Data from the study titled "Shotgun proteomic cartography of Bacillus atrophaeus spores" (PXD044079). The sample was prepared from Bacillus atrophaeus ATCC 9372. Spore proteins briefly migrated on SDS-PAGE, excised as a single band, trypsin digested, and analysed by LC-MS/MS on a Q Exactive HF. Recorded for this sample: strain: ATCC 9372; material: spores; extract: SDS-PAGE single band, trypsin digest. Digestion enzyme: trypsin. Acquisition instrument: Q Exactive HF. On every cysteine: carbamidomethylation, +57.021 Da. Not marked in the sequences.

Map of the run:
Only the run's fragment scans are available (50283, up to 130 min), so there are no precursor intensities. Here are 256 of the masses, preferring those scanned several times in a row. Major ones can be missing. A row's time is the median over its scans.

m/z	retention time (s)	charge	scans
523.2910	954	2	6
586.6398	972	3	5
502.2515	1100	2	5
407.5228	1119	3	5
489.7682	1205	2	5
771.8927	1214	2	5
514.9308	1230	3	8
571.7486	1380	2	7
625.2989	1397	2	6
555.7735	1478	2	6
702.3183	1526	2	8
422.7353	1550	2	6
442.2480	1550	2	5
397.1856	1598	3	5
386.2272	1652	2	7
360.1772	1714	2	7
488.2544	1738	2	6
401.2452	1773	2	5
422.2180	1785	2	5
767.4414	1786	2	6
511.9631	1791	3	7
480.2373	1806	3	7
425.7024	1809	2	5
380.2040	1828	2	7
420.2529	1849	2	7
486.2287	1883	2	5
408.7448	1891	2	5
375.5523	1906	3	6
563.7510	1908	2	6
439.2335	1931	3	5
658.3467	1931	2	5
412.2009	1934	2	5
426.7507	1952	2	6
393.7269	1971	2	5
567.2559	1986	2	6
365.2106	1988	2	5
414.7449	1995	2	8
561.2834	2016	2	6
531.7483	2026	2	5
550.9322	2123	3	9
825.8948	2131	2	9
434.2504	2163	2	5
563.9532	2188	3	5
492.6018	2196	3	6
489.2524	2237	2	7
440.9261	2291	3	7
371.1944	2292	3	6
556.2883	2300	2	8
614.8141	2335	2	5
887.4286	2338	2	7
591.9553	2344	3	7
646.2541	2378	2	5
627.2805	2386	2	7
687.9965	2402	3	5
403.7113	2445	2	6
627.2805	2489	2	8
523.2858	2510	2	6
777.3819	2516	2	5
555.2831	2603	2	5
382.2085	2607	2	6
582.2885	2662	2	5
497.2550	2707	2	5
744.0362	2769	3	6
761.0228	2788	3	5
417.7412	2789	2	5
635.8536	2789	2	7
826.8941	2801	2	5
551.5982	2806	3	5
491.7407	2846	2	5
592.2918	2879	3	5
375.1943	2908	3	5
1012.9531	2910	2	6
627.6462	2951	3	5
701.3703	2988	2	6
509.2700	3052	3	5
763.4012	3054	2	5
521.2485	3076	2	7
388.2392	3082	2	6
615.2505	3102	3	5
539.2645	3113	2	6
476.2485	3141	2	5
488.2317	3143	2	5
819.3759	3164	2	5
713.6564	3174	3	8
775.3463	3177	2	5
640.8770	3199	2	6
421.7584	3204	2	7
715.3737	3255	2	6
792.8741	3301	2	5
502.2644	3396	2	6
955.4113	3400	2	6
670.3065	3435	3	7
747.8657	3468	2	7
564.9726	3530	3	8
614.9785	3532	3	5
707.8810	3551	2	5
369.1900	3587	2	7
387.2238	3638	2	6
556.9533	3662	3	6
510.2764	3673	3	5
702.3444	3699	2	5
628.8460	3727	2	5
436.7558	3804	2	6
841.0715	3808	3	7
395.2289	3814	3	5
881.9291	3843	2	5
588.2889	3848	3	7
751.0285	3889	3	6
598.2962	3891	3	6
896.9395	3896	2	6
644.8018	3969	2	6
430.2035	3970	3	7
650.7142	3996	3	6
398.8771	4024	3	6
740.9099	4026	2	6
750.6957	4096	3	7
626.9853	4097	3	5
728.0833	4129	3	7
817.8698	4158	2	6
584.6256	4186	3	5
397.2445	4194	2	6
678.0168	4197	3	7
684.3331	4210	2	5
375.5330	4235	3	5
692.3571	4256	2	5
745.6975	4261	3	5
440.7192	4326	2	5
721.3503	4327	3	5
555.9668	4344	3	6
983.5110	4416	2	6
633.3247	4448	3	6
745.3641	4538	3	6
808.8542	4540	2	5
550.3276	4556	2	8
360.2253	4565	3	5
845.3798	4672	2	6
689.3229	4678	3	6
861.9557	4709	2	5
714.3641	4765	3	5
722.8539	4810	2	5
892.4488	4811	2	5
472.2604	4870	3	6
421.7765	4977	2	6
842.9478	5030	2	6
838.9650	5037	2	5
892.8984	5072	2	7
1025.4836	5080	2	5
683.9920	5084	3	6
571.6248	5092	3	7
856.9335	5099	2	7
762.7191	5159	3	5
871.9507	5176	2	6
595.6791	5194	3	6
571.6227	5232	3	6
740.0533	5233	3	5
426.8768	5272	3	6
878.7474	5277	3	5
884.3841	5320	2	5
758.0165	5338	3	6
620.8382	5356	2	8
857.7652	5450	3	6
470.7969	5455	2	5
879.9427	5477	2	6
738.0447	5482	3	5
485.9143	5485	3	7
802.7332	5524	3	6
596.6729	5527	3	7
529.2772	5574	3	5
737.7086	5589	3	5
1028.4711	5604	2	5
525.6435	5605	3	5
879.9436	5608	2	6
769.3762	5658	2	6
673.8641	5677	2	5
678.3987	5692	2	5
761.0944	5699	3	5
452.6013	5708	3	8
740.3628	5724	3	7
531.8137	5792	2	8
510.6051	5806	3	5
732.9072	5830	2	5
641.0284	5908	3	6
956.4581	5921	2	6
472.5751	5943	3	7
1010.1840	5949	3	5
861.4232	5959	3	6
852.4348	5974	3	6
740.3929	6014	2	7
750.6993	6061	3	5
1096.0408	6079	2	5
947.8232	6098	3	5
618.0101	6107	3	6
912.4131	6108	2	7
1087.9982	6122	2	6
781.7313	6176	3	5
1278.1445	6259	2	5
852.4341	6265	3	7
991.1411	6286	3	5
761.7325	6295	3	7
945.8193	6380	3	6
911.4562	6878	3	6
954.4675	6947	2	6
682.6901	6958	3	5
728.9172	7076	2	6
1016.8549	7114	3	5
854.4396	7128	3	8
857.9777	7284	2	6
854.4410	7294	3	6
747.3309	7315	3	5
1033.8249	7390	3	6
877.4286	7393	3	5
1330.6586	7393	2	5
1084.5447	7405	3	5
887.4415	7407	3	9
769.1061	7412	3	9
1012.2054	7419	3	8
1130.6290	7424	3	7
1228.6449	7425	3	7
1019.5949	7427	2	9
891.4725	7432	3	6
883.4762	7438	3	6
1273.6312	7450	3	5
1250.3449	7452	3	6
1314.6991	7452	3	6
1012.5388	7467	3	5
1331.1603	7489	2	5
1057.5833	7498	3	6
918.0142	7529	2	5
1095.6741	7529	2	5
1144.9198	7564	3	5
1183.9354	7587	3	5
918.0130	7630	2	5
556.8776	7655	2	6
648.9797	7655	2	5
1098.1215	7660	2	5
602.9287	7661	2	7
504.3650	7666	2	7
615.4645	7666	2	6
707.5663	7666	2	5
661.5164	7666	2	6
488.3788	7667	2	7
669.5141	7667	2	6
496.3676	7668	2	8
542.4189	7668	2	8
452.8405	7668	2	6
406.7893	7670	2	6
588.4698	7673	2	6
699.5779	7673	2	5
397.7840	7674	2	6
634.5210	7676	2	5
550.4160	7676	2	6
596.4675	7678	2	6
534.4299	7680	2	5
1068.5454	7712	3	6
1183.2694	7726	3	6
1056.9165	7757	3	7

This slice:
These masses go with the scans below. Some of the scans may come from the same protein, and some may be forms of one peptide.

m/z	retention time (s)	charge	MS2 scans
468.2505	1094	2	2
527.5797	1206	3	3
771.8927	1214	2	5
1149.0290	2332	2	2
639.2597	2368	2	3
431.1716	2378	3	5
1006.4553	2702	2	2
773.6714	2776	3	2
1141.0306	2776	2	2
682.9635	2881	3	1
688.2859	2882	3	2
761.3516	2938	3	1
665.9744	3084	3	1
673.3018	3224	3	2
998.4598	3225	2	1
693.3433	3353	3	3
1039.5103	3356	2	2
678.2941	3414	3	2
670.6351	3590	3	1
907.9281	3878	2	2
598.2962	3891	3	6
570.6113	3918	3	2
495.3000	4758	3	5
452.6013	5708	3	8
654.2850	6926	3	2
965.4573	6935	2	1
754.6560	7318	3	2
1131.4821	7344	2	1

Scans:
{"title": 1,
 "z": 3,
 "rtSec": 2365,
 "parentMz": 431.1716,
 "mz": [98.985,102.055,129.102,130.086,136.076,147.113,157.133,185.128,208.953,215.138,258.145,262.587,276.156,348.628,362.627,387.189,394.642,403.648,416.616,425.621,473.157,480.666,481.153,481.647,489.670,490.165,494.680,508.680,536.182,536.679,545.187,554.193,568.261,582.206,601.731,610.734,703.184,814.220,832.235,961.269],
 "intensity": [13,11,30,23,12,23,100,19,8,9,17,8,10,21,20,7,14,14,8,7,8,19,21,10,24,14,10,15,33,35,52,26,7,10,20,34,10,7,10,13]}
Peak identities: 147.11 (y1); 276.16 (y2); 568.26 (y4); 489.67 (y8(2+)); 554.19 (y9(2+)); 610.73 (y10(2+)); 185.13 (b2); 129.10 (y1-18); 130.09 (y1-17); 258.15 (y2-18); 387.19 (y3-18); 480.67 (y8-18(2+)); 481.15 (y8-17(2+)); 545.19 (y9-18(2+)); 601.73 (y10-18(2+)); 157.13 (a2); 102.06 (imm(E)); 136.08 (imm(Y))
ID: ALEGDAEYEEK and a calcium ion in place of two protons (+37.947 Da), position not fixed by the fragments
Assignment confidence: probable
Source protein: Elongation factor Tu (tuf, A0ABN3ZL50)

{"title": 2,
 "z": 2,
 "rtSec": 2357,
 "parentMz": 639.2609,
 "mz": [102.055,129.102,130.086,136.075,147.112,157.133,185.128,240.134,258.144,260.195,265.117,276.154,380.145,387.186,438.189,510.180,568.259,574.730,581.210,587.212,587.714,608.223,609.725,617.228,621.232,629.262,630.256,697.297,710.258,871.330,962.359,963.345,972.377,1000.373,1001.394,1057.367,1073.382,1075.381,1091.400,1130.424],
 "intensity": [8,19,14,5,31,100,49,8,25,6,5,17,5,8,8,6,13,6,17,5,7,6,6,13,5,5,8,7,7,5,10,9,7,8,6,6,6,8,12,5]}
Relative to scan 1, this peptide measures about 13.99 Da lighter. Shared peaks include that scan's b2, y1, y2 and y4.
Peak identities: 147.11 (y1); 276.15 (y2); 568.26 (y4); 697.30 (y5); 185.13 (b2); 510.18 (b5); 581.21 (b6); 710.26 (b7); 129.10 (y1-18); 130.09 (y1-17); 258.14 (y2-18); 387.19 (y3-18); 1075.38 (y9-18); 157.13 (a2); 630.26 (p-18(2+)); 102.06 (imm(E)); 136.08 (imm(Y))
ID: ALEGDAEYEEK plus an aluminium ion in place of three protons (+23.958 Da), site not determined
Assignment confidence: probable
Source protein: Elongation factor Tu (tuf, A0ABN3ZL50)

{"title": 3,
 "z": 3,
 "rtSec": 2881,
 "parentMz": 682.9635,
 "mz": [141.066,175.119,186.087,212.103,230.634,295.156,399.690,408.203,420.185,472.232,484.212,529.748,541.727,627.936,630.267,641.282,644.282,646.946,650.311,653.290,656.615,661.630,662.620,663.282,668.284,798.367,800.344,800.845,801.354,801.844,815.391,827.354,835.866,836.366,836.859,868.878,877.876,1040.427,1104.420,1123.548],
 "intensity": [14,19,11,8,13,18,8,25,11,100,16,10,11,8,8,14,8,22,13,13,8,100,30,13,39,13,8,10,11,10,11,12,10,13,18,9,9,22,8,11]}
Peak identities: 175.12 (y1); 230.63 (y3(2+)); 295.16 (y4(2+)); 815.39 (y6); 408.20 (y6(2+)); 472.23 (y8(2+)); 529.75 (y9(2+)); 650.31 (y11(2+)); 800.34 (y13(2+)); 835.87 (y14(2+)); 1104.42 (b10); 798.37 (y6-17); 399.69 (y6-17(2+)); 827.35 (y14-17(2+)); 141.07 (b2-18); 212.10 (b3-18); 1040.43 (b10-64); 661.63 (p-64(3+)); 641.28 (internal PEERE); 800.85 (y13(2+) M+1); 801.35 (y13(2+) M+2); 836.37 (y14(2+) M+1)
ID: GTAM[Oxidation]AYDQIDGAPEERER, carrying a sodium ion in place of a proton (+21.982 Da) at an undetermined site
Assignment confidence: probable
Source protein: Elongation factor Tu (tuf, A0ABN3ZL50)

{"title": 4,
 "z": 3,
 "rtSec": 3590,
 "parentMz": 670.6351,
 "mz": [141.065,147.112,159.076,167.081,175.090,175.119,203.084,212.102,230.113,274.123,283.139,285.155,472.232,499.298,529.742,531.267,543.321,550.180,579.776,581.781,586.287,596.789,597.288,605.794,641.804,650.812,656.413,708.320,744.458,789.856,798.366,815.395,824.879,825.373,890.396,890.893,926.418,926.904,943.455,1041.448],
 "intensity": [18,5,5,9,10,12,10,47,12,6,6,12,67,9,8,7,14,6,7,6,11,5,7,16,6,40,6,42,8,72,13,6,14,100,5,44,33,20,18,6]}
Compared with scan 3, this peptide measures about 36.99 Da lighter. Shared peaks include that scan's y1, y6, y8(2+) and y9(2+).
Peak identities: 175.12 (y1); 815.40 (y6); 943.46 (y8); 472.23 (y8(2+)); 529.74 (y9(2+)); 586.29 (y10(2+)); 650.81 (y11(2+)); 708.32 (y12(2+)); 789.86 (y13(2+)); 825.37 (y14(2+)); 890.89 (y15(2+)); 926.42 (y16(2+)); 159.08 (b2); 230.11 (b3); 798.37 (y6-17); 1041.45 (y9-17); 641.80 (y11-18(2+)); 141.07 (b2-18); 212.10 (b3-18); 175.09 (internal AM-28); 203.08 (internal AM); 274.12 (internal AMA)
ID: GTAMAYDQ[Deamidated]IDGAPEERER
Assignment confidence: secure
Source protein: Elongation factor Tu (tuf, A0ABN3ZL50)

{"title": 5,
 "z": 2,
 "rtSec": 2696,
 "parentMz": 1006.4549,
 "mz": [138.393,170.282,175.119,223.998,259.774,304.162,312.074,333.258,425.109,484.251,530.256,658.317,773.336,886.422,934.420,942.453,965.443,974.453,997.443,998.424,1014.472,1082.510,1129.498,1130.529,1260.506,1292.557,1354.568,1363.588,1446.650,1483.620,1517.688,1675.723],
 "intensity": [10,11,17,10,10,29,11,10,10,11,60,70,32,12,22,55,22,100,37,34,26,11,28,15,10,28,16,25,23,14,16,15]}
Peak identities: 175.12 (y1); 304.16 (y2); 530.26 (y4); 658.32 (y6); 773.34 (y7); 886.42 (y8); 1014.47 (y9); 1129.50 (y10); 1292.56 (y11); 1363.59 (y12); 934.42 (y17(2+)); 998.42 (b10); 1354.57 (b13); 484.25 (b6-18); 974.45 (p-64(2+)); 997.44 (p-18(2+))
ID: SGKGTAM[Oxidation]AYDQIDGAPEER
Assignment confidence: secure
Source protein: Elongation factor Tu (tuf, A0ABN3ZL50)

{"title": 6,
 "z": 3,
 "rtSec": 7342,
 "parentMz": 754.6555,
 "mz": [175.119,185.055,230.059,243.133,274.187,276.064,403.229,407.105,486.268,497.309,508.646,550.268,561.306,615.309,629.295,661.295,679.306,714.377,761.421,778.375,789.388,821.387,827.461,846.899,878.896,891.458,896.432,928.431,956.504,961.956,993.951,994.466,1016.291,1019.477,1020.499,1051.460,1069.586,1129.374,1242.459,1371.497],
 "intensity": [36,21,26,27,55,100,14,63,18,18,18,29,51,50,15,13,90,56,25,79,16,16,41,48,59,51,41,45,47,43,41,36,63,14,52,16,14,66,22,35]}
Peak identities: 175.12 (y1); 274.19 (y2); 403.23 (y3); 550.27 (y4); 679.31 (y5); 778.38 (y6); 891.46 (y7); 1020.50 (y8); 821.39 (y13(2+)); 878.90 (y14(2+)); 928.43 (y15(2+)); 993.95 (y16(2+)); 1051.46 (y17(2+)); 276.06 (b2); 407.11 (b3); 1016.29 (b8); 1129.37 (b9); 1242.46 (b10); 1371.50 (b11); 486.27 (y4-64); 615.31 (y5-64); 661.30 (y5-18); 714.38 (y6-64); 827.46 (y7-64); 956.50 (y8-64); 1069.59 (y9-64); 789.39 (y13-64(2+)); 846.90 (y14-64(2+)); 896.43 (y15-64(2+)); 961.96 (y16-64(2+)); 243.13 (internal EL)
ID: CDMVDDEELLELVEM[Oxidation]EVR, carrying a sodium ion in place of a proton (+21.982 Da) at an undetermined site
Assignment confidence: probable
Source protein: Elongation factor Tu (tuf, A0ABN3ZL50)

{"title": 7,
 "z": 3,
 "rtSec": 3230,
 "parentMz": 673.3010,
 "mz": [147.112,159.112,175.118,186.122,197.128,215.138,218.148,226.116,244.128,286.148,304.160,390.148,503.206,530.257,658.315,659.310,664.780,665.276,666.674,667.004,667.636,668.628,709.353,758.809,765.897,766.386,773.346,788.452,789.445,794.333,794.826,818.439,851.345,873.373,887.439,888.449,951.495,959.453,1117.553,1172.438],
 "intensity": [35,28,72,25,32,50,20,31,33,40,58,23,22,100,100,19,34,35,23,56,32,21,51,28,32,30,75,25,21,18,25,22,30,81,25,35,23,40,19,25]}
Peak identities: 175.12 (y1); 304.16 (y2); 530.26 (y4); 658.32 (y6); 773.35 (y7); 758.81 (y13(2+)); 794.33 (y14(2+)); 873.37 (y16(2+)); 286.15 (y2-18); 667.64 (p-17(3+)); 186.12 (internal GK); 226.12 (internal GAP)
ID: SGKGTAMAYDQIDGAPEER and a sodium ion in place of a proton (+21.982 Da), position not fixed by the fragments
Assignment confidence: uncertain
Source protein: Elongation factor Tu (tuf, A0ABN3ZL50), if the peptide is right

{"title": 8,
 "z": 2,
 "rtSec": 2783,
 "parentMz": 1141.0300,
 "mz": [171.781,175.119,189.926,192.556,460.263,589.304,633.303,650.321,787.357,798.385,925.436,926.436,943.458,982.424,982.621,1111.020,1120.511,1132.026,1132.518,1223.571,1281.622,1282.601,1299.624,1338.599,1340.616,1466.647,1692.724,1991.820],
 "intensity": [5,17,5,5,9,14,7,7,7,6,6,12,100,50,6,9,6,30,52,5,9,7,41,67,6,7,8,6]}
Relative to scan 3, this peptide measures about 234.18 Da heavier. Shared peaks include scan 3's y1 and y11(2+). Shifted by that mass: scan 3's b10 to 1338.60 (b13 here).
Peak identities: 175.12 (y1); 460.26 (y3); 589.30 (y4); 943.46 (y8); 1299.62 (y11); 650.32 (y11(2+)); 633.30 (b7); 982.42 (b10); 1223.57 (b12); 1338.60 (b13); 1466.65 (b15); 925.44 (y8-18); 926.44 (y8-17); 1281.62 (y11-18); 1282.60 (y11-17); 1132.03 (p-18(2+)); 1132.52 (p-17(2+))
ID: SGKGTAMAYDQIDGAPEERER
Assignment confidence: probable
Source protein: Elongation factor Tu (tuf, A0ABN3ZL50)

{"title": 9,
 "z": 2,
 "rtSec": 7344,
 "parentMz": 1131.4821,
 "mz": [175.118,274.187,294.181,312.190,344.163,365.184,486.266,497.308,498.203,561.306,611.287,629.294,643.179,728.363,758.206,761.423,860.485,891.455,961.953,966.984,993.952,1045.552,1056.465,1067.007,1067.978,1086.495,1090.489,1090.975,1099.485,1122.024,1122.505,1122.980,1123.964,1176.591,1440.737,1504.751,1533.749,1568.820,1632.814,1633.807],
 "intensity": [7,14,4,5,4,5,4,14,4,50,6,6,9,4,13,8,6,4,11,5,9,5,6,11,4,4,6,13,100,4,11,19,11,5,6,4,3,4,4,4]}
Peak identities: 175.12 (y1); 274.19 (y2); 891.46 (y7); 1504.75 (y12); 993.95 (y16(2+)); 643.18 (b5); 758.21 (b6); 486.27 (y4-64); 961.95 (y16-64(2+)); 1099.49 (p-64(2+))
ID: CDMVDDEELLELVEM[Oxidation]EVR with a sodium ion in place of a proton (+21.982 Da) (unlocalised)
Assignment confidence: uncertain
Source protein: Elongation factor Tu (tuf, A0ABN3ZL50), if the peptide is right

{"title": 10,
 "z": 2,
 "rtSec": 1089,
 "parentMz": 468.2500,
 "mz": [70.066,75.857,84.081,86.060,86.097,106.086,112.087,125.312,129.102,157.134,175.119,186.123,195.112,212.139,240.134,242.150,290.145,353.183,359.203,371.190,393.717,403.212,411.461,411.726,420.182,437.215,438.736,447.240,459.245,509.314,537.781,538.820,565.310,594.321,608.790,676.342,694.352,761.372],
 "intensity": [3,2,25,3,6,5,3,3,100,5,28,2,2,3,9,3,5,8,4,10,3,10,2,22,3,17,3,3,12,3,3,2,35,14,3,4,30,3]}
Peak identities: 175.12 (y1); 290.15 (y2); 437.22 (y3); 565.31 (y4); 694.35 (y5); 411.73 (y6(2+)); 242.15 (b2); 371.19 (b3); 761.37 (b6); 420.18 (y3-17); 676.34 (y5-18); 403.21 (y6-17(2+)); 353.18 (b3-18); 86.06 (a1); 459.25 (p-18(2+)); 84.08 (imm(K-17)); 112.09 (imm(R-17))
ID: [Acetyl]-AKEKFDR
Assignment confidence: secure
Source protein: Elongation factor Tu (tuf, A0ABN3ZL50)

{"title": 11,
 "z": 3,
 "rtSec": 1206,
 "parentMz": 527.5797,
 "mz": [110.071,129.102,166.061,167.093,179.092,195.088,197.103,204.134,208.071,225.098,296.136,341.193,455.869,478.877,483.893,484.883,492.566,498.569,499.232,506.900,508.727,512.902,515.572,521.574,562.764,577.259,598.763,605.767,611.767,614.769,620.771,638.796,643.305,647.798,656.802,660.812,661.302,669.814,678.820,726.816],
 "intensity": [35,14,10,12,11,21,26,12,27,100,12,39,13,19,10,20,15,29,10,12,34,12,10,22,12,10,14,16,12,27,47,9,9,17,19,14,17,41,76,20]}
Peak identities: 204.13 (y2); 341.19 (y3); 643.31 (y12(2+)); 678.82 (y13(2+)); 498.57 (y14(3+)); 225.10 (b2); 296.14 (b3); 620.77 (b12(2+)); 129.10 (y1-18); 669.81 (y13-18(2+)); 611.77 (b12-18(2+)); 197.10 (a2); 521.57 (p-18(3+)); 167.09 (internal GH-28); 195.09 (internal GH); 110.07 (imm(H))
ID: SHANIGTIGHVDHGK + a calcium ion in place of two protons (+37.947 Da) (site open)
Assignment confidence: uncertain
Source protein: Elongation factor Tu (tuf, A0ABN3ZL50), if the peptide is right

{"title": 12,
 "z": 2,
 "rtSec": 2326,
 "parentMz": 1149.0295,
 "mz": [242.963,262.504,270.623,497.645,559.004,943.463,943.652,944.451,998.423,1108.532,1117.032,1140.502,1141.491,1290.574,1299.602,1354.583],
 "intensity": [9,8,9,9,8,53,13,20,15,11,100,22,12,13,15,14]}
Relative to scan 8, the neutral mass is about 16.00 Da heavier. Shared peaks include that scan's y8. Moved by the same mass: scan 8's b10 to 998.42, b13 to 1354.58.
Peak identities: 943.46 (y8); 998.42 (b10); 1354.58 (b13); 1117.03 (p-64(2+)); 1140.50 (p-17(2+))
ID: SGKGTAM[Oxidation]AYDQIDGAPEERER
Assignment confidence: uncertain
Source protein: Elongation factor Tu (tuf, A0ABN3ZL50), if the peptide is right

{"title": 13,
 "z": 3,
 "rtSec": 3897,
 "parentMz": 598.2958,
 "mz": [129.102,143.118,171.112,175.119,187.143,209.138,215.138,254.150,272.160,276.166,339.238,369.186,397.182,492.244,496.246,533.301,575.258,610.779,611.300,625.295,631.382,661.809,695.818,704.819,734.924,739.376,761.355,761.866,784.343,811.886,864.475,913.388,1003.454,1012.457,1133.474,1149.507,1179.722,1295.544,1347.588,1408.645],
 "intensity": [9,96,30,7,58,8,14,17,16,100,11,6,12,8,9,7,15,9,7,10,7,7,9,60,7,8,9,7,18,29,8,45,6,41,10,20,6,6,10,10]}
Peak identities: 175.12 (y1); 276.17 (y2); 492.24 (y4); 784.34 (y6); 913.39 (y7); 1012.46 (y8); 1149.51 (y9); 575.26 (y9(2+)); 610.78 (y10(2+)); 1408.65 (y12); 704.82 (y12(2+)); 761.36 (y13(2+)); 811.89 (y14(2+)); 171.11 (b2); 272.16 (b3); 695.82 (y12-18(2+)); 254.15 (b3-18); 143.12 (a2); 187.14 (internal IT-28); 215.14 (internal IT); 397.18 (internal STAH)
ID: GITISTAHVEYETDTR
Assignment confidence: secure
Source protein: Elongation factor Tu (tuf, A0ABN3ZL50)

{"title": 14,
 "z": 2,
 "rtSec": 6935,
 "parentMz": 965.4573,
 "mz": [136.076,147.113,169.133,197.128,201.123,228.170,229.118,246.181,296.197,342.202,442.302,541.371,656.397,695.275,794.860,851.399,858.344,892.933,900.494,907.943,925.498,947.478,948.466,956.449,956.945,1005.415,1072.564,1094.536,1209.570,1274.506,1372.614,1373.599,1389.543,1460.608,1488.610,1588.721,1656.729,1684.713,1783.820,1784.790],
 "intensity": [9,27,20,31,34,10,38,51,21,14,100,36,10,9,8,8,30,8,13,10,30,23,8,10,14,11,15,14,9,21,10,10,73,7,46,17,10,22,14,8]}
Peak identities: no assignments
ID: unidentified

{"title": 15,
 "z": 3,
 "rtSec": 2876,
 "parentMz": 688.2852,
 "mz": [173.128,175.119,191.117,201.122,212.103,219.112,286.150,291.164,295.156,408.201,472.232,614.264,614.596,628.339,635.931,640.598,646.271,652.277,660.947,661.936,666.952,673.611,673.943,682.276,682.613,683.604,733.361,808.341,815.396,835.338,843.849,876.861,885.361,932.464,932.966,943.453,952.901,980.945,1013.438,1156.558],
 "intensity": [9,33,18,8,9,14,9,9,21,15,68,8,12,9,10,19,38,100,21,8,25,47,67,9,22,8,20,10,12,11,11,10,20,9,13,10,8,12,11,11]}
Peak identities: 175.12 (y1); 295.16 (y4(2+)); 815.40 (y6); 408.20 (y6(2+)); 943.45 (y8); 472.23 (y8(2+)); 808.34 (y13(2+)); 843.85 (y14(2+)); 952.90 (y16(2+)); 286.15 (y2-18); 835.34 (y14-17(2+)); 212.10 (b3-18); 666.95 (p-64(3+)); 682.28 (p-18(3+)); 682.61 (p-17(3+))
ID: GTAM[Oxidation]AYDQIDGAPEERER with a calcium ion in place of two protons (+37.947 Da) (unlocalised)
Assignment confidence: uncertain
Source protein: Elongation factor Tu (tuf, A0ABN3ZL50), if the peptide is right

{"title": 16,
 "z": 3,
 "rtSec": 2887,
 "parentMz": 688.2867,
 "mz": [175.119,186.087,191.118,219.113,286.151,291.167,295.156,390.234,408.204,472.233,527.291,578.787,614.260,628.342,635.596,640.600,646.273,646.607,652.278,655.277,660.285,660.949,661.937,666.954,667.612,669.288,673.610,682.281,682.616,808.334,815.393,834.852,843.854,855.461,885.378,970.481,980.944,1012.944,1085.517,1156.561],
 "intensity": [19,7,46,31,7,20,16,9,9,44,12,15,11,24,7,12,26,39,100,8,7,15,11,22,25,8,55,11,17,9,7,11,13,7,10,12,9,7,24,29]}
Peak identities: 175.12 (y1); 295.16 (y4(2+)); 815.39 (y6); 408.20 (y6(2+)); 472.23 (y8(2+)); 669.29 (y11(2+)); 808.33 (y13(2+)); 843.85 (y14(2+)); 635.60 (y16(3+)); 286.15 (y2-18); 660.29 (y11-18(2+)); 834.85 (y14-18(2+)); 666.95 (p-64(3+)); 682.28 (p-18(3+)); 682.62 (p-17(3+))
ID: GTAM[Oxidation]AYDQIDGAPEERER with a calcium ion in place of two protons (+37.947 Da); the site is not settled
Assignment confidence: uncertain
Source protein: Elongation factor Tu (tuf, A0ABN3ZL50), if the peptide is right

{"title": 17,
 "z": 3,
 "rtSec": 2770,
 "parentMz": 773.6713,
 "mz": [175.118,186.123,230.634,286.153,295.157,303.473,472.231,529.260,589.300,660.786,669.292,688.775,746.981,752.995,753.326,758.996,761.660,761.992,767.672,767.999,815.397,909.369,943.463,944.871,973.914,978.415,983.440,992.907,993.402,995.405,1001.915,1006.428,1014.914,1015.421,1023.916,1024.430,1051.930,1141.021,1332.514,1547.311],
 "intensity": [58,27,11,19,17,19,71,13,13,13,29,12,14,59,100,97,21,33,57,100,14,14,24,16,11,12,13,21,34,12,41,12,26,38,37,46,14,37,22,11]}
Peak identities: 175.12 (y1); 230.63 (y3(2+)); 589.30 (y4); 295.16 (y4(2+)); 815.40 (y6); 943.46 (y8); 472.23 (y8(2+)); 669.29 (y11(2+)); 909.37 (y15(2+)); 995.41 (y17(2+)); 1023.92 (y18(2+)); 688.78 (b13(2+)); 286.15 (y2-18); 660.79 (y11-17(2+)); 1014.91 (y18-18(2+)); 1015.42 (y18-17(2+)); 767.67 (p-18(3+)); 768.00 (p-17(3+)); 186.12 (internal GK)
ID: SGKGTAMAYDQIDGAPEERER + a calcium ion in place of two protons (+37.947 Da) (site open)
Assignment confidence: uncertain
Source protein: Elongation factor Tu (tuf, A0ABN3ZL50), if the peptide is right

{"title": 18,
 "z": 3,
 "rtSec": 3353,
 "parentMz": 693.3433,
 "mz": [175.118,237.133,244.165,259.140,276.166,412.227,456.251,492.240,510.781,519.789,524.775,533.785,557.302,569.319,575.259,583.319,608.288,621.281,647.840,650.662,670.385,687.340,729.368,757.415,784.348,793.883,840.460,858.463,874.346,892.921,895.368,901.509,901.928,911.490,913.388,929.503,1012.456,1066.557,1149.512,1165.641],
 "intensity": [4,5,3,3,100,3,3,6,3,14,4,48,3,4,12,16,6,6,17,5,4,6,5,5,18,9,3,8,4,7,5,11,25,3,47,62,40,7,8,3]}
Against scan 13, the neutral mass is about 285.14 Da heavier. Recurring here: that scan's y1, y2, y4, y6, y7, y8, y9 and y9(2+). Moved by the same mass: scan 13's b2 to 456.25 (b4 here), b3 to 557.30 (b5 here).
Peak identities: 175.12 (y1); 276.17 (y2); 492.24 (y4); 621.28 (y5); 784.35 (y6); 913.39 (y7); 1012.46 (y8); 1149.51 (y9); 575.26 (y9(2+)); 456.25 (b4); 557.30 (b5); 670.39 (b6); 757.42 (b7); 858.46 (b8); 929.50 (b9); 1066.56 (b10); 533.79 (b10(2+)); 1165.64 (b11); 583.32 (b11(2+)); 647.84 (b12(2+)); 729.37 (b13(2+)); 793.88 (b14(2+)); 901.93 (b16(2+)); 259.14 (y2-17); 895.37 (y7-18); 840.46 (b8-18); 911.49 (b9-18); 524.78 (b10-18(2+)); 892.92 (b16-18(2+)); 901.51 (a9); 687.34 (p-18(3+)); 237.13 (internal HV)
ID: ERGITISTAHVEYETDTR
Assignment confidence: secure
Source protein: Elongation factor Tu (tuf, A0ABN3ZL50)

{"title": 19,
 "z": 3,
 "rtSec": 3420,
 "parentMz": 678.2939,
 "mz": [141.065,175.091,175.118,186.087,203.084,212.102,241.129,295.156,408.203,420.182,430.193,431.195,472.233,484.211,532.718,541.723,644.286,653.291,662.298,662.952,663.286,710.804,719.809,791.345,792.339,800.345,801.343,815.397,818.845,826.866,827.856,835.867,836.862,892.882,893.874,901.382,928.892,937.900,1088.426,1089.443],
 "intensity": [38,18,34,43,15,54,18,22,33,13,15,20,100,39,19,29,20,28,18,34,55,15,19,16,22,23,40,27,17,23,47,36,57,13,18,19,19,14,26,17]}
Against scan 4, this peptide measures about 22.98 Da heavier. Recurring here: scan 4's y1. Moved by the same mass, divided by the ion's charge: scan 4's y11(2+) to 662.30, y12(2+) to 719.81, y13(2+) to 801.34, y14(2+) to 836.86, y16(2+) to 937.90.
Peak identities: 175.12 (y1); 295.16 (y4(2+)); 420.18 (y6(2+)); 484.21 (y8(2+)); 541.72 (y9(2+)); 662.30 (y11(2+)); 719.81 (y12(2+)); 801.34 (y13(2+)); 836.86 (y14(2+)); 937.90 (y16(2+)); 532.72 (y9-18(2+)); 653.29 (y11-18(2+)); 710.80 (y12-18(2+)); 792.34 (y13-18(2+)); 827.86 (y14-18(2+)); 893.87 (y15-17(2+)); 928.89 (y16-18(2+)); 141.07 (b2-18); 212.10 (b3-18); 175.09 (internal AM-28); 203.08 (internal AM)
ID: GTAMAYDQIDGAPEERER with an aluminium ion in place of three protons (+23.958 Da) (unlocalised)
Assignment confidence: probable
Source protein: Elongation factor Tu (tuf, A0ABN3ZL50)

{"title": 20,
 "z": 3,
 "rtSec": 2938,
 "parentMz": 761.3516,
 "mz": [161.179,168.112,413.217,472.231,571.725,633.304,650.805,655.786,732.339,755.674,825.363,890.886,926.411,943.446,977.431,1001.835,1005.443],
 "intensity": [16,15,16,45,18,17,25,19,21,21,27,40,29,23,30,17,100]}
Relative to scan 8, the neutral mass is about 0.99 Da heavier. Recurring here: that scan's b7 and y8. Moved by the same mass, divided by the ion's charge: that scan's y11(2+) to 650.81.
Peak identities: 943.45 (y8); 472.23 (y8(2+)); 650.81 (y11(2+)); 825.36 (y14(2+)); 890.89 (y15(2+)); 926.41 (y16(2+)); 1005.44 (y18(2+)); 732.34 (y20(3+)); 633.30 (b7); 413.22 (b5-18); 755.67 (p-17(3+))
ID: SGKGTAMAYDQ[Deamidated]IDGAPEERER
Assignment confidence: probable
Source protein: Elongation factor Tu (tuf, A0ABN3ZL50)

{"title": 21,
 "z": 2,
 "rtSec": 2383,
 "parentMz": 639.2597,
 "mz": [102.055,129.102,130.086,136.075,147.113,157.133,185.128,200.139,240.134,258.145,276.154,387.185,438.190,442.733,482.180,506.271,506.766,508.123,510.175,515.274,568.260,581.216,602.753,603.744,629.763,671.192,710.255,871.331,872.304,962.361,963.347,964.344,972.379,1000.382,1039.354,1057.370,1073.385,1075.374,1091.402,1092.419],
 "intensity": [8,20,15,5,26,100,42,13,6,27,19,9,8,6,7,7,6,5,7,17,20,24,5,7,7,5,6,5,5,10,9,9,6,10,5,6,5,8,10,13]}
Peak identities: no assignments
ID: no reliable match

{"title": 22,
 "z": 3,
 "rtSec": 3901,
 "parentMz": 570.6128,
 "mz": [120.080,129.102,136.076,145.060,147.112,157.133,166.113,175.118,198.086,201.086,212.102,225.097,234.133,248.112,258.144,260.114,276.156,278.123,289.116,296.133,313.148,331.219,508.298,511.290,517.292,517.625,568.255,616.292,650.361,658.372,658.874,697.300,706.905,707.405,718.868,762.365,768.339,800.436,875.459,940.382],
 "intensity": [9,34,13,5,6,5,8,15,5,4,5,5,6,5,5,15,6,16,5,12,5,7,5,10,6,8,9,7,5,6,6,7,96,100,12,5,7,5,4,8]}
Against scan 1, the neutral mass is about 418.32 Da heavier. The peaks in common include scan 1's y1, y2 and y4.
Peak identities: 147.11 (y1); 276.16 (y2); 568.26 (y4); 697.30 (y5); 768.34 (y6); 940.38 (y8); 145.06 (b2); 129.10 (y1-18); 258.14 (y2-18); 198.09 (b3-18); 511.29 (b6-17); 136.08 (imm(Y))
ID: GSALKALEGDAEYEEK
Assignment confidence: probable
Source protein: Elongation factor Tu (tuf, A0ABN3ZL50)

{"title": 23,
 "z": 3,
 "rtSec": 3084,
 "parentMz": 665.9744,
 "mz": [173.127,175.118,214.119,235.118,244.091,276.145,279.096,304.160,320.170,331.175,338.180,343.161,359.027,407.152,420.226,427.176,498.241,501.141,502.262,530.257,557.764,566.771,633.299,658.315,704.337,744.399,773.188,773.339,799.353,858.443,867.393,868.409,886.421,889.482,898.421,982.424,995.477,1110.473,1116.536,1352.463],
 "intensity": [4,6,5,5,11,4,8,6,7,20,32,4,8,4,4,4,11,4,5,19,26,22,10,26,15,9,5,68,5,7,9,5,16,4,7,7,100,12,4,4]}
Compared with scan 5, the neutral mass is about 15.99 Da lighter. Shared peaks include that scan's y1, y2, y4, y6, y7 and y8. Shifted by that mass: scan 5's b10 to 982.42.
Peak identities: 175.12 (y1); 304.16 (y2); 530.26 (y4); 658.32 (y6); 773.34 (y7); 886.42 (y8); 502.26 (b6); 633.30 (b7); 704.34 (b8); 867.39 (b9); 982.42 (b10); 1110.47 (b11); 868.41 (y8-18); 244.09 (internal DGA); 407.15 (internal YDQ)
ID: SGKGTAMAYDQIDGAPEER
Assignment confidence: secure
Source protein: Elongation factor Tu (tuf, A0ABN3ZL50)

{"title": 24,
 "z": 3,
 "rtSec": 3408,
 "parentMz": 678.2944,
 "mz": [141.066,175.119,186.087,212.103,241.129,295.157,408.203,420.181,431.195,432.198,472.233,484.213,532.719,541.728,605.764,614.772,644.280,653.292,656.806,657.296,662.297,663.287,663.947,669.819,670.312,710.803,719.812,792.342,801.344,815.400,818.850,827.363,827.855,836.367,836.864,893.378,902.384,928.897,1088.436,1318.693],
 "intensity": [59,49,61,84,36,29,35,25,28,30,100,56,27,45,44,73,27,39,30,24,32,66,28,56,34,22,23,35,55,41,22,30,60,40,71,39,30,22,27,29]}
Same precursor as scan 19 and at about the same time. A modification may sit on another residue here, which would move the fragments between the two sites. The peaks in common include that scan's y1, y4(2+), y9(2+), y11(2+), y12(2+), y13(2+) and y14(2+).
Peak identities: 175.12 (y1); 295.16 (y4(2+)); 815.40 (y6); 408.20 (y6(2+)); 472.23 (y8(2+)); 541.73 (y9(2+)); 662.30 (y11(2+)); 719.81 (y12(2+)); 801.34 (y13(2+)); 836.86 (y14(2+)); 902.38 (y15(2+)); 532.72 (y9-18(2+)); 653.29 (y11-18(2+)); 710.80 (y12-18(2+)); 792.34 (y13-18(2+)); 827.86 (y14-18(2+)); 893.38 (y15-18(2+)); 928.90 (y16-18(2+)); 141.07 (b2-18); 212.10 (b3-18)
ID: GTAMAYDQIDGAPEERER with an aluminium ion in place of three protons (+23.958 Da); the site is not settled
Assignment confidence: probable
Source protein: Elongation factor Tu (tuf, A0ABN3ZL50)

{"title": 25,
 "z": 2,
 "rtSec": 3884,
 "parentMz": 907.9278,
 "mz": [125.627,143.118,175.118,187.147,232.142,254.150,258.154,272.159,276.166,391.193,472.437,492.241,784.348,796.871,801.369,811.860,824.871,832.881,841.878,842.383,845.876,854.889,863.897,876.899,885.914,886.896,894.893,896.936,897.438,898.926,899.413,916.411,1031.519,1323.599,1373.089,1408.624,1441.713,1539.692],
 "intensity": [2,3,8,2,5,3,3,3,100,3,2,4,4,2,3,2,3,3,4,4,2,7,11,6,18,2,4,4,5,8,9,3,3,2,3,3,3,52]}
Peak identities: 175.12 (y1); 276.17 (y2); 391.19 (y3); 492.24 (y4); 784.35 (y6); 272.16 (b3); 1031.52 (b10); 1539.69 (b14); 258.15 (y2-18); 254.15 (b3-18); 811.86 (b15-18(2+)); 143.12 (a2); 898.93 (p-18(2+)); 899.41 (p-17(2+))
ID: GITISTAHVEYETDTR + a sodium ion in place of a proton (+21.982 Da) (site open)
Assignment confidence: uncertain
Source protein: Elongation factor Tu (tuf, A0ABN3ZL50), if the peptide is right

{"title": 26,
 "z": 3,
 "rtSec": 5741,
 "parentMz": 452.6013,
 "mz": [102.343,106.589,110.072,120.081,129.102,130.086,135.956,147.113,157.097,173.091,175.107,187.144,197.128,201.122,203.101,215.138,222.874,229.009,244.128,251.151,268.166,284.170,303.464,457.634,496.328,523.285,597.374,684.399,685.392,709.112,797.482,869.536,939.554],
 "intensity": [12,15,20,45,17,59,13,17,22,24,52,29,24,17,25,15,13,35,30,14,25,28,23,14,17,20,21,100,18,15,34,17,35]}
Peak identities: 147.11 (y1); 284.17 (y2); 496.33 (y4); 597.37 (y5); 684.40 (y6); 797.48 (y7); 939.55 (y9); 203.10 (b2); 129.10 (y1-18); 130.09 (y1-17); 175.11 (a2); 173.09 (internal TA); 187.14 (internal TL-28); 197.13 (internal TL-18); 201.12 (internal IS); 215.14 (internal TL); 244.13 (internal TAA); 251.15 (internal LH); 110.07 (imm(H))
ID: TTLTAAISTVLHK
Assignment confidence: secure
Source protein: Elongation factor Tu (tuf, A0ABN3ZL50)

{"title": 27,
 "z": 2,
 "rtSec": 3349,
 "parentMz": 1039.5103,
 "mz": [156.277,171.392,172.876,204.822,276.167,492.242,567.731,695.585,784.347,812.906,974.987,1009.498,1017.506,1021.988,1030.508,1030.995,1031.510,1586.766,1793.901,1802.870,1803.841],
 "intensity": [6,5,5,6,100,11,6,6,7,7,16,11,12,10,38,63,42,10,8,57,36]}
The same neutral mass as scan 18, in a different charge state and at about the same time. Recurring here: scan 18's y2, y4 and y6.
Peak identities: 276.17 (y2); 492.24 (y4); 784.35 (y6); 974.99 (y17(2+)); 1586.77 (b14); 1802.87 (b16); 1030.51 (p-18(2+)); 1031.00 (p-17(2+))
ID: ERGITISTAHVEYETDTR
Assignment confidence: uncertain
Source protein: Elongation factor Tu (tuf, A0ABN3ZL50), if the peptide is right

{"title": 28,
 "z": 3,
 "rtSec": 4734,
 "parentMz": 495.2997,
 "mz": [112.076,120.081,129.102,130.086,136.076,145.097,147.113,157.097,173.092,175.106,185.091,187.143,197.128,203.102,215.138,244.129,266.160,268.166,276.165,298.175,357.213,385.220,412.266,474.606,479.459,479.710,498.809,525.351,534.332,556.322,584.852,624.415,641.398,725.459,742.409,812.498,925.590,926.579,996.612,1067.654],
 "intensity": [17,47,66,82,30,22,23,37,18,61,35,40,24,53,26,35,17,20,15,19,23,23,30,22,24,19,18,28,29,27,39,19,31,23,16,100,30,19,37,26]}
Relative to scan 26, this peptide measures about 128.10 Da heavier. The peaks in common include scan 26's b2 and y1. Shifted by that mass: that scan's y2 to 412.27 (y3 here), y4 to 624.42 (y5 here), y5 to 725.46 (y6 here), y6 to 812.50 (y7 here), y7 to 925.59 (y8 here).
Peak identities: 147.11 (y1); 412.27 (y3); 525.35 (y4); 624.42 (y5); 725.46 (y6); 812.50 (y7); 925.59 (y8); 996.61 (y9); 498.81 (y9(2+)); 1067.65 (y10); 534.33 (y10(2+)); 584.85 (y11(2+)); 641.40 (y12(2+)); 203.10 (b2); 129.10 (y1-18); 130.09 (y1-17); 185.09 (b2-18); 298.18 (b3-18); 175.11 (a2); 145.10 (internal TA-28); 173.09 (internal TA); 187.14 (internal TL-28); 197.13 (internal TL-18); 215.14 (internal TL); 244.13 (internal TAA); 266.16 (internal HK); 357.21 (internal LTAA)
ID: TTLTAAISTVLHKK
Assignment confidence: secure
Source protein: Elongation factor Tu (tuf, A0ABN3ZL50)

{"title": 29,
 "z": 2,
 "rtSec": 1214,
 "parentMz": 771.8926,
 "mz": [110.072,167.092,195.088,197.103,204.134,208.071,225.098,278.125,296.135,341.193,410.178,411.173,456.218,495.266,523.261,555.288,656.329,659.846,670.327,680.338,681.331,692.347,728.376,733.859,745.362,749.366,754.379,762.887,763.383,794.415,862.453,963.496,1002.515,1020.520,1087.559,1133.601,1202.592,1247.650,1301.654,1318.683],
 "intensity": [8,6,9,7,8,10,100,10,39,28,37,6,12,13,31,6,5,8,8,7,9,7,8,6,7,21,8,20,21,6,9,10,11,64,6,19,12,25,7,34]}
Peak identities: 204.13 (y2); 341.19 (y3); 456.22 (y4); 555.29 (y5); 692.35 (y6); 749.37 (y7); 862.45 (y8); 963.50 (y9); 1020.52 (y10); 1133.60 (y11); 1247.65 (y12); 1318.68 (y13); 659.85 (y13(2+)); 728.38 (y14(2+)); 225.10 (b2); 296.14 (b3); 410.18 (b4); 523.26 (b5); 681.33 (b7); 794.42 (b8); 1087.56 (b11); 1202.59 (b12); 670.33 (b13(2+)); 1002.52 (y10-18); 1301.65 (y13-17); 278.13 (b3-18); 197.10 (a2); 495.27 (a5); 762.89 (p-18(2+)); 763.38 (p-17(2+)); 167.09 (internal GH-28); 195.09 (internal GH); 110.07 (imm(H))
ID: SHANIGTIGHVDHGK
Assignment confidence: secure
Source protein: Elongation factor Tu (tuf, A0ABN3ZL50)

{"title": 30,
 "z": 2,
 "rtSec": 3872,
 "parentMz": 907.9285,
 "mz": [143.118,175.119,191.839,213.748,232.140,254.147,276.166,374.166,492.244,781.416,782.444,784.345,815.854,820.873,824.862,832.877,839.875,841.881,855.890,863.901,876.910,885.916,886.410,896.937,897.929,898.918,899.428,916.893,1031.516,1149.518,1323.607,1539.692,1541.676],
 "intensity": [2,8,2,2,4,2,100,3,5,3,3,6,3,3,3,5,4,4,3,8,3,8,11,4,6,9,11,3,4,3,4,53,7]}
Peak identities: 175.12 (y1); 276.17 (y2); 492.24 (y4); 784.35 (y6); 781.42 (b8); 1031.52 (b10); 1323.61 (b12); 1539.69 (b14); 820.87 (b15(2+)); 374.17 (y3-17); 254.15 (b3-18); 143.12 (a2); 898.92 (p-18(2+)); 899.43 (p-18(2+) M+1)
ID: GITISTAHVEYETDTR + a sodium ion in place of a proton (+21.982 Da) (site open)
Assignment confidence: uncertain
Source protein: Elongation factor Tu (tuf, A0ABN3ZL50), if the peptide is right

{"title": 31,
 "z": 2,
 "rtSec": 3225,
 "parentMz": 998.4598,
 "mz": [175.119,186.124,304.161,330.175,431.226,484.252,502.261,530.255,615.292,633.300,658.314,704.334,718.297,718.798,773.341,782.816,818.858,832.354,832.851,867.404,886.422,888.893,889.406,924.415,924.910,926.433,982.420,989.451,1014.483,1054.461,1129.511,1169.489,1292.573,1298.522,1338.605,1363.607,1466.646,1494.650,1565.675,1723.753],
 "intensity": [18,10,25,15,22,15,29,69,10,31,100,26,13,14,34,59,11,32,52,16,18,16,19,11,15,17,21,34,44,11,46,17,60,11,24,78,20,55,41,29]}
Same neutral mass as scan 23, at another charge, but 2 min later. The peaks in common include that scan's b9, b10, y1, y2, y4, y6, y7 and y8.
Peak identities: 175.12 (y1); 304.16 (y2); 530.26 (y4); 658.31 (y6); 773.34 (y7); 886.42 (y8); 1014.48 (y9); 1129.51 (y10); 1292.57 (y11); 1363.61 (y12); 1494.65 (y13); 1565.68 (y14); 1723.75 (y16); 926.43 (y17(2+)); 330.18 (b4); 431.23 (b5); 502.26 (b6); 633.30 (b7); 704.33 (b8); 867.40 (b9); 982.42 (b10); 1338.61 (b13); 1466.65 (b15); 484.25 (b6-18); 615.29 (b7-18); 989.45 (p-18(2+)); 186.12 (internal GK)
ID: SGKGTAMAYDQIDGAPEER
Assignment confidence: secure
Source protein: Elongation factor Tu (tuf, A0ABN3ZL50)

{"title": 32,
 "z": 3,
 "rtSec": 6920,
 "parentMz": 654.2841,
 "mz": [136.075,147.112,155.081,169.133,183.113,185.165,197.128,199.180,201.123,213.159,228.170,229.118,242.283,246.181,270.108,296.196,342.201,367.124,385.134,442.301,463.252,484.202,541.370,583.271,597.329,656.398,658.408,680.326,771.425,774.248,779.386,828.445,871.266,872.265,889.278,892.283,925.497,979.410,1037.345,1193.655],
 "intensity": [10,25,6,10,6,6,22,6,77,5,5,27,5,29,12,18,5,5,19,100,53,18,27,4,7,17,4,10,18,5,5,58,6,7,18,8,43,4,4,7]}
Peak identities: 147.11 (y1); 246.18 (y2); 442.30 (y4); 541.37 (y5); 656.40 (y6); 771.43 (y7); 828.45 (y8); 925.50 (y9); 463.25 (y9(2+)); 229.12 (b2); 342.20 (b3); 774.25 (b6); 889.28 (b7); 228.17 (y2-18); 871.27 (b7-18); 201.12 (a2); 155.08 (internal PG); 169.13 (internal VP-28); 197.13 (internal VP); 270.11 (internal PGD); 296.20 (internal VPV); 385.13 (internal PGDD); 484.20 (internal PGDDV); 136.08 (imm(Y))
ID: DLLSEYDFPGDDVPVVK with an iron(III) ion in place of three protons (+52.911 Da) (unlocalised)
Assignment confidence: probable
Source protein: Elongation factor Tu (tuf, A0ABN3ZL50)

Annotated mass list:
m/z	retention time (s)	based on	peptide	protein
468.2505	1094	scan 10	[Acetyl]-AKEKFDR	tuf
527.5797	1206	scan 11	SHANIGTIGHVDHGK with a calcium ion in place of two protons (+37.947 Da) (unlocalised) (only a guess)	tuf, if the peptide is right
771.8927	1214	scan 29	SHANIGTIGHVDHGK	tuf
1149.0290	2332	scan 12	SGKGTAM[Oxidation]AYDQIDGAPEERER (uncertain)	tuf, if the peptide is right
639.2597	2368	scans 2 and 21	ALEGDAEYEEK with an aluminium ion in place of three protons (+23.958 Da) (unlocalised)	tuf
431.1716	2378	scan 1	ALEGDAEYEEK plus a calcium ion in place of two protons (+37.947 Da), site not determined	tuf
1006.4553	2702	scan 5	SGKGTAM[Oxidation]AYDQIDGAPEER	tuf
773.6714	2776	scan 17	SGKGTAMAYDQIDGAPEERER with a calcium ion in place of two protons (+37.947 Da) (unlocalised) (only a guess)	tuf, if the peptide is right
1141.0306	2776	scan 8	SGKGTAMAYDQIDGAPEERER	tuf
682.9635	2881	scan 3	GTAM[Oxidation]AYDQIDGAPEERER with a sodium ion in place of a proton (+21.982 Da) (unlocalised)	tuf
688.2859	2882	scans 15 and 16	GTAM[Oxidation]AYDQIDGAPEERER with a calcium ion in place of two protons (+37.947 Da); the site is not settled (only a guess)	tuf, if the peptide is right
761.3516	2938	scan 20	SGKGTAMAYDQ[Deamidated]IDGAPEERER	tuf
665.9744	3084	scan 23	SGKGTAMAYDQIDGAPEER	tuf
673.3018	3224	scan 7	SGKGTAMAYDQIDGAPEER with a sodium ion in place of a proton (+21.982 Da); the site is not settled (only a guess)	tuf, if the peptide is right
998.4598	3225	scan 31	SGKGTAMAYDQIDGAPEER	tuf
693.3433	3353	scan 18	ERGITISTAHVEYETDTR	tuf
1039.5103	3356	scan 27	ERGITISTAHVEYETDTR (uncertain)	tuf, if the peptide is right
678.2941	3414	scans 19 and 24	GTAMAYDQIDGAPEERER + an aluminium ion in place of three protons (+23.958 Da) (site open)	tuf
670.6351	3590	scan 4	GTAMAYDQ[Deamidated]IDGAPEERER	tuf
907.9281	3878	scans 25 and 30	GITISTAHVEYETDTR plus a sodium ion in place of a proton (+21.982 Da), site not determined (only a guess)	tuf, if the peptide is right
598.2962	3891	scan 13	GITISTAHVEYETDTR	tuf
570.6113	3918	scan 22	GSALKALEGDAEYEEK	tuf
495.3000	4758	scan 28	TTLTAAISTVLHKK	tuf
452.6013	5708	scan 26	TTLTAAISTVLHK	tuf
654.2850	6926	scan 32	DLLSEYDFPGDDVPVVK plus an iron(III) ion in place of three protons (+52.911 Da), site not determined	tuf
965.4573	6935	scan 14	no label	-
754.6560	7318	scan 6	CDMVDDEELLELVEM[Oxidation]EVR + a sodium ion in place of a proton (+21.982 Da) (site open)	tuf
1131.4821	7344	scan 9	CDMVDDEELLELVEM[Oxidation]EVR, carrying a sodium ion in place of a proton (+21.982 Da) at an undetermined site (only a guess)	tuf, if the peptide is right

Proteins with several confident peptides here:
- Scans 1, 2, 3, 4, 5, 6, 8, 10, 13, 18, 19, 20, 22, 23, 24, 26, 28, 29, 31 and 32: 13 peptides of Elongation factor Tu (tuf, A0ABN3ZL50). These scans cover residues 2-8, 11-76 and 139-189 of its 396 residues. Scans 7, 9, 11, 12, 15, 16, 17, 25, 27 and 30 may belong here too.